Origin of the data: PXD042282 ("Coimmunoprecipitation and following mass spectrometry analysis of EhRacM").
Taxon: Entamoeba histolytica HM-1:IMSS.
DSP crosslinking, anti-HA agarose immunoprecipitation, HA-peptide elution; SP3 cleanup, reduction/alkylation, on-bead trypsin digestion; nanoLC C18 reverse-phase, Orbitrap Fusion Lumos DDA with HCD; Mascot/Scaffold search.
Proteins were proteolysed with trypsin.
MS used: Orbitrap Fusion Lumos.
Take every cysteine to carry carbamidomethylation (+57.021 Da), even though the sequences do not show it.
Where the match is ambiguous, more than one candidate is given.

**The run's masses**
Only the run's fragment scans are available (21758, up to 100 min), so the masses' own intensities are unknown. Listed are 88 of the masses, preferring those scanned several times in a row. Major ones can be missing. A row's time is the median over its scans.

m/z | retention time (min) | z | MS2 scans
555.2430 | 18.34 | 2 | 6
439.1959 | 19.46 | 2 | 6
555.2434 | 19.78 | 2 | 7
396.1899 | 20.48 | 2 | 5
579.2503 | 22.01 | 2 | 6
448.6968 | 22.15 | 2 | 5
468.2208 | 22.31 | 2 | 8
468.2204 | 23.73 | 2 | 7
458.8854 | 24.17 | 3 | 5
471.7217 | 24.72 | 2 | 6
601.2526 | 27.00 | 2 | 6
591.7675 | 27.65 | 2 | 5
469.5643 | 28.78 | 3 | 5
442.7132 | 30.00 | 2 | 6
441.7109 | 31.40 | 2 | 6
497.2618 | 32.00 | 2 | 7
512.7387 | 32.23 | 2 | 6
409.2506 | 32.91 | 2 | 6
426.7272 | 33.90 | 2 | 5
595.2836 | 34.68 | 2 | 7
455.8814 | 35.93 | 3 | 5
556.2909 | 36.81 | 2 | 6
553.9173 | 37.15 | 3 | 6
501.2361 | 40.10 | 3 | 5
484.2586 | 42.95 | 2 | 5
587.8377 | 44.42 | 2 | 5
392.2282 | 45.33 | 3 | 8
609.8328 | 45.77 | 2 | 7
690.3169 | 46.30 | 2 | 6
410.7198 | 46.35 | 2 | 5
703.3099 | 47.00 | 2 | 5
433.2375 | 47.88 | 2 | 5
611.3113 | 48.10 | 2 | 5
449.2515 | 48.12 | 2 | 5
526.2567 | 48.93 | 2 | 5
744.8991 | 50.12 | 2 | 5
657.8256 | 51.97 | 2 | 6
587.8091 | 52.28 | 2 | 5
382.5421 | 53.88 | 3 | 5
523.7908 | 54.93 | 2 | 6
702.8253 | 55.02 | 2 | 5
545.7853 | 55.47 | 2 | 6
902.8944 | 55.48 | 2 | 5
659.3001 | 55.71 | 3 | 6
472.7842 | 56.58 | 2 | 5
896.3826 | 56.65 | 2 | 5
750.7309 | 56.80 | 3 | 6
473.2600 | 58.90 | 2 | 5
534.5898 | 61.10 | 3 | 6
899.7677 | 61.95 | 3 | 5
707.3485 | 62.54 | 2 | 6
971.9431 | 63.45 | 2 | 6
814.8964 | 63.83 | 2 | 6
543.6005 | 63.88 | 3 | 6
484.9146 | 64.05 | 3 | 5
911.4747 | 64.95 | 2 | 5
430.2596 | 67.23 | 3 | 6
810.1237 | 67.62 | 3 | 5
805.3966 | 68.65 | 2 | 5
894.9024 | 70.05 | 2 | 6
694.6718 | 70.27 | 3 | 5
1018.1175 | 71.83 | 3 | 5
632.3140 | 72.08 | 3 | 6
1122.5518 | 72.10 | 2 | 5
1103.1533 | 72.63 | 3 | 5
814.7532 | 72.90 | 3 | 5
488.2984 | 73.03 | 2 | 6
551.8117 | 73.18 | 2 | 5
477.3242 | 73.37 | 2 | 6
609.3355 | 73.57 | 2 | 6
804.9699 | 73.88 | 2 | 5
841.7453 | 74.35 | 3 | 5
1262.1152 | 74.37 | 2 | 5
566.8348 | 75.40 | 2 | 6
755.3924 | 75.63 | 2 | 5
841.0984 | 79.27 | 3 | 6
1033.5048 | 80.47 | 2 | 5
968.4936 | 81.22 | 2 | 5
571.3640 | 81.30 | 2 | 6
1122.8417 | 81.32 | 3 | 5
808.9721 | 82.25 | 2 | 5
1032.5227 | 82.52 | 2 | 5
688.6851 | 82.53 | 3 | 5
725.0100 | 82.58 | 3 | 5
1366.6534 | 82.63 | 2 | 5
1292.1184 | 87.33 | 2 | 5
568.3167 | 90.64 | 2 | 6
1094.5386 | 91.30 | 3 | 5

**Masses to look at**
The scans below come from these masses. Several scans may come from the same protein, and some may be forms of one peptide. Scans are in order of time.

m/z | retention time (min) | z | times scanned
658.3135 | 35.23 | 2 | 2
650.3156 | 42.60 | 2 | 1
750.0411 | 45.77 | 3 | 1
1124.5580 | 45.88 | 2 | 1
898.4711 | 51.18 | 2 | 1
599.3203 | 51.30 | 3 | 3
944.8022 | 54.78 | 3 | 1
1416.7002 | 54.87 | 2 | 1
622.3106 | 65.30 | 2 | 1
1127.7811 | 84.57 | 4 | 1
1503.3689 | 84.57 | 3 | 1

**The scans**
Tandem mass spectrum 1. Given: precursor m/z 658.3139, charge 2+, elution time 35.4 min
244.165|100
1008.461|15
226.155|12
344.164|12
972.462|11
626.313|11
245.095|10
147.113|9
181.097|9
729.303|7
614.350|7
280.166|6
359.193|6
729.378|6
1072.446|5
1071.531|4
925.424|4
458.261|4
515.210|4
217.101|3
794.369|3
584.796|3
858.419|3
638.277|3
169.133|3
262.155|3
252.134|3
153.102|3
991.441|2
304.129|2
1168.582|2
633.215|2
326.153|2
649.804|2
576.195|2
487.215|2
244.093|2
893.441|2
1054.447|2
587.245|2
Proposed peptide: M[Oxidation]PVNEDGVVDPK
Est. probability: 99%
Lower-ranked matches: nothing close
Protein: cysteine desulfurase (EHI_136380, A0A8U0WPM8)
Marked peaks:
147.11 → y1
244.17 → y2
359.19 → y3
458.26 → y4
614.35 → y6
729.38 → y7
858.42 → y8
972.46 → y9
1071.53 → y10
1168.58 → y11
584.80 → y11(2+)
245.10 → b2
344.16 → b3
587.25 → b5
226.16 → y2-H2O
181.10 → b2-CH4SO
280.17 → b3-CH4SO
326.15 → b3-H2O
638.28 → b6-CH4SO
794.37 → b8-CH4SO
893.44 → b9-CH4SO
1008.46 → b10-CH4SO
1054.45 → b10-H2O
217.10 → a2
626.31 → p-CH4SO(2+)
649.80 → p-NH3(2+)
244.09 → internal NE

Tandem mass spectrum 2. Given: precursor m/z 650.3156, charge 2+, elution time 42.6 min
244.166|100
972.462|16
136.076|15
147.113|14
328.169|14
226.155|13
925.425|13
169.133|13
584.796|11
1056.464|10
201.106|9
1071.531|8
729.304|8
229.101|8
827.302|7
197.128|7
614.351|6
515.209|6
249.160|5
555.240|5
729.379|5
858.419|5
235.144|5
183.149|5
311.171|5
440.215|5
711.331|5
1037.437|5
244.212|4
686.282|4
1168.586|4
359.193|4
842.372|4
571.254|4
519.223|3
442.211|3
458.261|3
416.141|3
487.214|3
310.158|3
Compared with scan 1, the neutral mass is about 16.00 Da lighter. The peaks in common include that scan's y4, y6, y7, y8, y9, y10, y11 and y11(2+). Shifted by that mass: scan 1's b2 to 229.10, b3 to 328.17, b5 to 571.25.
Proposed peptide: MPVNEDGVVDPK
Est. probability: 99%
Lower-ranked matches: nothing close
Protein: cysteine desulfurase (EHI_136380, A0A8U0WPM8)
Marked peaks:
147.11 → y1
244.17 → y2
359.19 → y3
458.26 → y4
614.35 → y6
729.38 → y7
858.42 → y8
972.46 → y9
1071.53 → y10
1168.59 → y11
584.80 → y11(2+)
229.10 → b2
328.17 → b3
442.21 → b4
571.25 → b5
686.28 → b6
842.37 → b8
1056.46 → b10
226.16 → y2-H2O
310.16 → b3-H2O
201.11 → a2
169.13 → internal PV-CO
197.13 → internal PV
311.17 → internal PVN
416.14 → internal NEDG
440.22 → internal PVNE
555.24 → internal PVNED

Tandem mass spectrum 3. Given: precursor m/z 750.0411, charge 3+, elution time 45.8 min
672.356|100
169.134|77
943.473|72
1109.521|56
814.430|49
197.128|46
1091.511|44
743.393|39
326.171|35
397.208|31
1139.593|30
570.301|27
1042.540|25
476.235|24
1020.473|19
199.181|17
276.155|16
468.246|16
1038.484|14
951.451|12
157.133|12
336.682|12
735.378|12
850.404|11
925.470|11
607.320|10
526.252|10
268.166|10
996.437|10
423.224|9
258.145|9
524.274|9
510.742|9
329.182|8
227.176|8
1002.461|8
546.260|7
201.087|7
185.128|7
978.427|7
Proposed peptide: LLDQHQDTSAPVEAAPVAEEK
Est. probability: 99%
Lower-ranked matches: nothing close
Protein: Small ribosomal subunit protein eS1 (EHI_065270, C4M609)
Marked peaks:
276.16 → y2
476.24 → y4
672.36 → y6
336.68 → y6(2+)
743.39 → y7
814.43 → y8
943.47 → y9
1042.54 → y10
1139.59 → y11
570.30 → y11(2+)
227.18 → b2
607.32 → b5
735.38 → b6
850.40 → b7
951.45 → b8
1038.48 → b9
1109.52 → b10
258.15 → y2-H2O
925.47 → y9-H2O
1002.46 → y19-H2O(2+)
1020.47 → b9-H2O
510.74 → b9-H2O(2+)
1091.51 → b10-H2O
546.26 → b10-H2O(2+)
199.18 → a2
169.13 → internal PV-CO
197.13 → internal PV
201.09 → internal EA
268.17 → internal APV
326.17 → internal PVE
397.21 → internal APVE
468.25 → internal PVEAA
526.25 → internal PVAEE

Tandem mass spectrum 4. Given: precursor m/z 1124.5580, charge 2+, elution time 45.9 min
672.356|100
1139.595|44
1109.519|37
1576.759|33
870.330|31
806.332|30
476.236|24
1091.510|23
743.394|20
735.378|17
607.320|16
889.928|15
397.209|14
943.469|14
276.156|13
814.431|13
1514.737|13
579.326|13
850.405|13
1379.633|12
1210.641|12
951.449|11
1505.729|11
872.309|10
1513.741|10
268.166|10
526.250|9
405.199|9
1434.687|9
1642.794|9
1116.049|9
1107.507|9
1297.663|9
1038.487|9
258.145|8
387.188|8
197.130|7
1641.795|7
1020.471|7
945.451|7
Same neutral mass as scan 3, in a different charge state and at about the same time. Shared peaks include that scan's b10, y2, y4, y6, y7, y8, y9 and y11.
Proposed peptide: LLDQHQDTSAPVEAAPVAEEK
Est. probability: 99%
Lower-ranked matches: nothing close
Protein: Small ribosomal subunit protein eS1 (EHI_065270, C4M609)
Marked peaks:
276.16 → y2
405.20 → y3
476.24 → y4
672.36 → y6
743.39 → y7
814.43 → y8
943.47 → y9
1139.60 → y11
1210.64 → y12
1297.66 → y13
1513.74 → y15
1641.80 → y16
889.93 → y17(2+)
607.32 → b5
735.38 → b6
850.41 → b7
951.45 → b8
1038.49 → b9
1109.52 → b10
1434.69 → b13
1505.73 → b14
1576.76 → b15
258.15 → y2-H2O
387.19 → y3-H2O
945.45 → y18-NH3(2+)
1020.47 → b9-H2O
1091.51 → b10-H2O
579.33 → a5
1116.05 → p-NH3(2+)
197.13 → internal PV
268.17 → internal APV
397.21 → internal APVE
526.25 → internal PVAEE
1514.74 → y15 13C
1642.79 → y16 13C

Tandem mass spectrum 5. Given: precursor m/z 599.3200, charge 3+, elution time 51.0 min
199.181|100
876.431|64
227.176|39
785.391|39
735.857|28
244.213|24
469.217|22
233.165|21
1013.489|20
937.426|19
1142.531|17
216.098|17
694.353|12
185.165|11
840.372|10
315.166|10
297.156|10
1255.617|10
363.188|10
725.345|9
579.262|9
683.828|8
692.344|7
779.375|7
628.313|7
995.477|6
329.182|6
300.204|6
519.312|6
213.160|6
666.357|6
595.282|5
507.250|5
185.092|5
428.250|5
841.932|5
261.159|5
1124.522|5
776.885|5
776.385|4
Proposed peptide: IIVSQIEHPSISESEK
Est. probability: 99%
Lower-ranked matches: nothing close
Protein: cysteine desulfurase (EHI_136380, A0A8U0WPM8)
Marked peaks:
363.19 → y3
579.26 → y5
692.34 → y6
779.38 → y7
876.43 → y8
1013.49 → y9
507.25 → y9(2+)
1142.53 → y10
1255.62 → y11
628.31 → y11(2+)
735.86 → y13(2+)
785.39 → y14(2+)
841.93 → y15(2+)
227.18 → b2
995.48 → y9-H2O
1124.52 → y10-H2O
683.83 → y12-NH3(2+)
776.39 → y14-H2O(2+)
776.89 → y14-NH3(2+)
199.18 → a2
185.09 → internal PS
185.17 → internal IV-CO
213.16 → internal IV
216.10 → internal SQ
297.16 → internal VSQ-H2O
315.17 → internal VSQ
329.18 → internal SQI
428.25 → internal IVSQ

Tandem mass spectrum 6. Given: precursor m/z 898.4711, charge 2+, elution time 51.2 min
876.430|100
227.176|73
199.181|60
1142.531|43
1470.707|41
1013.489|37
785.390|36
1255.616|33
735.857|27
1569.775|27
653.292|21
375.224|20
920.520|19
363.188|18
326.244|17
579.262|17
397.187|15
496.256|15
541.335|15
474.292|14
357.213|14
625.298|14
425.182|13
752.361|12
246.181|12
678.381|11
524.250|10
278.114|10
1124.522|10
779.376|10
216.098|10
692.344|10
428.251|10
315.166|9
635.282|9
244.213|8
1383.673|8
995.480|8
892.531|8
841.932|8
Same neutral mass as scan 5, at another charge and at about the same time. The peaks in common include scan 5's y7, y8, y9, y10, y11, y13(2+), y14(2+) and y15(2+).
Proposed peptide: IIVSQIEHPSISESEK
Est. probability: 90%
Lower-ranked matches: nothing close
Protein: cysteine desulfurase (EHI_136380, A0A8U0WPM8)
Marked peaks:
363.19 → y3
579.26 → y5
692.34 → y6
779.38 → y7
876.43 → y8
1013.49 → y9
1142.53 → y10
1255.62 → y11
1383.67 → y12
1470.71 → y13
735.86 → y13(2+)
1569.78 → y14
785.39 → y14(2+)
841.93 → y15(2+)
227.18 → b2
326.24 → b3
541.34 → b5
920.52 → b8
995.48 → y9-H2O
1124.52 → y10-H2O
199.18 → a2
216.10 → internal SQ
315.17 → internal VSQ
428.25 → internal IVSQ

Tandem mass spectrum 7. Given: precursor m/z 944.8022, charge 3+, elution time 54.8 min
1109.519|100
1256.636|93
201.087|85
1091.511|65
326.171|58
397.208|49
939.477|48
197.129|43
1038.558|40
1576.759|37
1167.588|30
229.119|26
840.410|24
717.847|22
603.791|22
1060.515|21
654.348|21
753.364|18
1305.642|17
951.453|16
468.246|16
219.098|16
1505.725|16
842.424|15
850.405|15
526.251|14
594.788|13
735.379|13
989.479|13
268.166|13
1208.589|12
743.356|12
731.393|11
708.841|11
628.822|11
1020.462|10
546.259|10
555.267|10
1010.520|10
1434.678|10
Against scan 3, this peptide measures about 584.28 Da heavier. Recurring here: that scan's b6, b7, b8 and b10. Shifted by that mass, divided by the ion's charge: scan 3's y4 to 1060.52 (y10 here), y6 to 1256.64 (y12 here), y6(2+) to 628.82 (y12(2+) here).
Proposed peptide: LLDQHQDTSAPVEAAPVAEEKGEVVEA
Est. probability: 99%
Lower-ranked matches: nothing close
Protein: Small ribosomal subunit protein eS1 (EHI_065270, C4M609)
Marked peaks:
219.10 → y2
731.39 → y7
989.48 → y9
1060.52 → y10
1256.64 → y12
628.82 → y12(2+)
735.38 → b6
850.41 → b7
951.45 → b8
1109.52 → b10
555.27 → b10(2+)
603.79 → b11(2+)
1305.64 → b12
1434.68 → b13
717.85 → b13(2+)
1505.73 → b14
753.36 → b14(2+)
1576.76 → b15
1208.59 → b23(2+)
201.09 → y2-H2O
842.42 → y8-H2O
1091.51 → b10-H2O
546.26 → b10-H2O(2+)
594.79 → b11-H2O(2+)
708.84 → b13-H2O(2+)
197.13 → internal PV
229.12 → internal LD
268.17 → internal APV
326.17 → internal PVE
397.21 → internal APVE
468.25 → internal PVEAA
526.25 → internal PVAEE
654.35 → internal PVAEEK

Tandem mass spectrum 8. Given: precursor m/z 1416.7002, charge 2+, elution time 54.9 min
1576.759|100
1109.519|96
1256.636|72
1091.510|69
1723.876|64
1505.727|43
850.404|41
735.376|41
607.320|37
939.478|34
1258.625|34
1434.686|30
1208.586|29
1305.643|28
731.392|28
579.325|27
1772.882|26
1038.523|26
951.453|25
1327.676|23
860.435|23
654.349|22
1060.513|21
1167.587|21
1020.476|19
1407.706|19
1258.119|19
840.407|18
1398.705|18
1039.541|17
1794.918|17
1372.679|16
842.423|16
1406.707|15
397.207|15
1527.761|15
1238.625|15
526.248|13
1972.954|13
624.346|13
The same neutral mass as scan 7, at another charge and at about the same time. The peaks in common include that scan's b12, b13, b14, b15, b23(2+), y7, y10 and y12.
Proposed peptide: LLDQHQDTSAPVEAAPVAEEKGEVVEA
Est. probability: 99%
Lower-ranked matches: nothing close
Protein: Small ribosomal subunit protein eS1 (EHI_065270, C4M609)
Marked peaks:
731.39 → y7
860.44 → y8
1060.51 → y10
1256.64 → y12
1327.68 → y13
1398.71 → y14
1527.76 → y15
1723.88 → y17
1794.92 → y18
607.32 → b5
735.38 → b6
850.40 → b7
951.45 → b8
1109.52 → b10
1305.64 → b12
1434.69 → b13
1505.73 → b14
1576.76 → b15
1772.88 → b17
1972.95 → b19
1208.59 → b23(2+)
1258.12 → b24(2+)
842.42 → y8-H2O
1238.63 → y12-H2O
1020.48 → b9-H2O
1091.51 → b10-H2O
579.33 → a5
397.21 → internal APVE
526.25 → internal PVAEE
654.35 → internal PVAEEK
1258.63 → b24(2+) 13C

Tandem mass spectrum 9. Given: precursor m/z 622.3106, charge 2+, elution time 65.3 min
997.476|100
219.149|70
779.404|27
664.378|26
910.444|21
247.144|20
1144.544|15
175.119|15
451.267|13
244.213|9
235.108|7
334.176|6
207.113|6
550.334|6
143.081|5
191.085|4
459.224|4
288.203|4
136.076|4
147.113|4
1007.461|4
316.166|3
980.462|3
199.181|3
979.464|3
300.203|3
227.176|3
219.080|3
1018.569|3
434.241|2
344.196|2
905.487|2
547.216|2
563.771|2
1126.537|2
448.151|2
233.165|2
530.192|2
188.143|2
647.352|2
Proposed peptide: VFSMDNVYIR
Est. probability: 99%
Lower-ranked matches: nothing close
Protein: Small ribosomal subunit protein eS1 (EHI_065270, C4M609)
Marked peaks:
175.12 → y1
288.20 → y2
451.27 → y3
550.33 → y4
664.38 → y5
779.40 → y6
910.44 → y7
997.48 → y8
1144.54 → y9
247.14 → b2
334.18 → b3
434.24 → y3-NH3
647.35 → y5-NH3
979.46 → y8-H2O
1126.54 → y9-H2O
563.77 → y9-H2O(2+)
316.17 → b3-H2O
219.15 → a2
191.09 → internal SM-CO
207.11 → internal FS-CO
219.08 → internal SM
235.11 → internal FS
448.15 → internal SMDN
136.08 → immonium Y
980.46 → y8-H2O 13C

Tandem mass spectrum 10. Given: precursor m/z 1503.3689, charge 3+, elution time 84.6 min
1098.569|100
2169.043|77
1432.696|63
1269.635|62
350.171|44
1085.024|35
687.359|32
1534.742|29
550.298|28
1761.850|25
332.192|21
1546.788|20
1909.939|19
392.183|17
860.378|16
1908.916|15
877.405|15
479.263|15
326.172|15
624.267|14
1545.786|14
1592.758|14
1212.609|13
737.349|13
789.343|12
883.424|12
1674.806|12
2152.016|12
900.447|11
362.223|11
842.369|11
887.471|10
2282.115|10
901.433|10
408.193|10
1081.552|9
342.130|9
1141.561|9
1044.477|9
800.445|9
Proposed peptide: SVYLDNNATTM[Oxidation]VDPEVLNSM[Oxidation]LPYFSEIYGNPNSLHAFGQK
Est. probability: 90%
Lower-ranked matches: nothing close
Protein: cysteine desulfurase (EHI_136380, A0A8U0WPM8)
Marked peaks:
332.19 → y3
479.26 → y4
550.30 → y5
687.36 → y6
800.45 → y7
887.47 → y8
1098.57 → y10
1212.61 → y11
1269.64 → y12
1432.70 → y13
1545.79 → y14
1674.81 → y15
1761.85 → y16
1908.92 → y17
2169.04 → y19
1085.02 → y19(2+)
2282.12 → y20
1141.56 → y20(2+)
1534.74 → y27(2+)
350.17 → b3
877.41 → b8
1081.55 → y10-NH3
2152.02 → y19-NH3
789.34 → b7-NH3
860.38 → b8-NH3
326.17 → internal PEV
342.13 → internal DPE
392.18 → internal YLD
408.19 → internal PYF
624.27 → internal PYFSE
737.35 → internal PYFSEI
1546.79 → y14 13C

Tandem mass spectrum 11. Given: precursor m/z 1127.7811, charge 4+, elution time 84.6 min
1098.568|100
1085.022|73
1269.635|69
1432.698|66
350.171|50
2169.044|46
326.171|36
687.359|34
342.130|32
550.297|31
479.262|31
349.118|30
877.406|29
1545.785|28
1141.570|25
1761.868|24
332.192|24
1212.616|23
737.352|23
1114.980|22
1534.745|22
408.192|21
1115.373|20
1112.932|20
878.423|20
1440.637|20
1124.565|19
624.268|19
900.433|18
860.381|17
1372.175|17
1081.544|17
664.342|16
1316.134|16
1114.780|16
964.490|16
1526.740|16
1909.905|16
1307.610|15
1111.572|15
The same neutral mass as scan 10, in a different charge state and at about the same time. The peaks in common include scan 10's y12, y13, y14, y16, y19, y19(2+), y20(2+) and y27(2+).
Proposed peptide: SVYLDNNATTM[Oxidation]VDPEVLNSM[Oxidation]LPYFSEIYGNPNSLHAFGQK
Est. probability: 90%
Lower-ranked matches: nothing close
Protein: cysteine desulfurase (EHI_136380, A0A8U0WPM8)
Marked peaks:
332.19 → y3
479.26 → y4
550.30 → y5
687.36 → y6
1098.57 → y10
1212.62 → y11
1269.64 → y12
1432.70 → y13
1545.79 → y14
1761.87 → y16
2169.04 → y19
1085.02 → y19(2+)
1141.57 → y20(2+)
1372.18 → y24(2+)
1534.75 → y27(2+)
350.17 → b3
877.41 → b8
1440.64 → b13
1081.54 → y10-NH3
860.38 → b8-NH3
1307.61 → b12-H2O
326.17 → internal PEV
342.13 → internal DPE
349.12 → internal NSM[Oxidation]
408.19 → internal PYF
624.27 → internal PYFSE
737.35 → internal PYFSEI

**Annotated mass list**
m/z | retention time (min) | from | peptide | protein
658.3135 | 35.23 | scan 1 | M[Oxidation]PVNEDGVVDPK | cysteine desulfurase (A0A8U0WPM8)
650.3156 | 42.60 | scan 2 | MPVNEDGVVDPK | cysteine desulfurase (A0A8U0WPM8)
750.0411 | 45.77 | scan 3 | LLDQHQDTSAPVEAAPVAEEK | Small ribosomal subunit protein eS1 (C4M609)
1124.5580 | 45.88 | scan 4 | LLDQHQDTSAPVEAAPVAEEK | Small ribosomal subunit protein eS1 (C4M609)
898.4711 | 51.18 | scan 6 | IIVSQIEHPSISESEK | cysteine desulfurase (A0A8U0WPM8)
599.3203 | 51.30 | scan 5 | IIVSQIEHPSISESEK | cysteine desulfurase (A0A8U0WPM8)
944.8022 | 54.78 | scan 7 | LLDQHQDTSAPVEAAPVAEEKGEVVEA | Small ribosomal subunit protein eS1 (C4M609)
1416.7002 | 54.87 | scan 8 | LLDQHQDTSAPVEAAPVAEEKGEVVEA | Small ribosomal subunit protein eS1 (C4M609)
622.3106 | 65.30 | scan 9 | VFSMDNVYIR | Small ribosomal subunit protein eS1 (C4M609)
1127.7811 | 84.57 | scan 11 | SVYLDNNATTM[Oxidation]VDPEVLNSM[Oxidation]LPYFSEIYGNPNSLHAFGQK | cysteine desulfurase (A0A8U0WPM8)
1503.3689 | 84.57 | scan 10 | SVYLDNNATTM[Oxidation]VDPEVLNSM[Oxidation]LPYFSEIYGNPNSLHAFGQK | cysteine desulfurase (A0A8U0WPM8)

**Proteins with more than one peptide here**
- Scans 1, 2, 5, 6, 10 and 11: 3 peptides of cysteine desulfurase (EHI_136380, A0A8U0WPM8). These scans cover residues 6-45, 99-114 and 126-137 of its 390 residues.
- Scans 3, 4, 7, 8 and 9: 3 peptides of Small ribosomal subunit protein eS1 (EHI_065270, C4M609). These scans cover residues 206-215 and 230-256 of its 256 residues.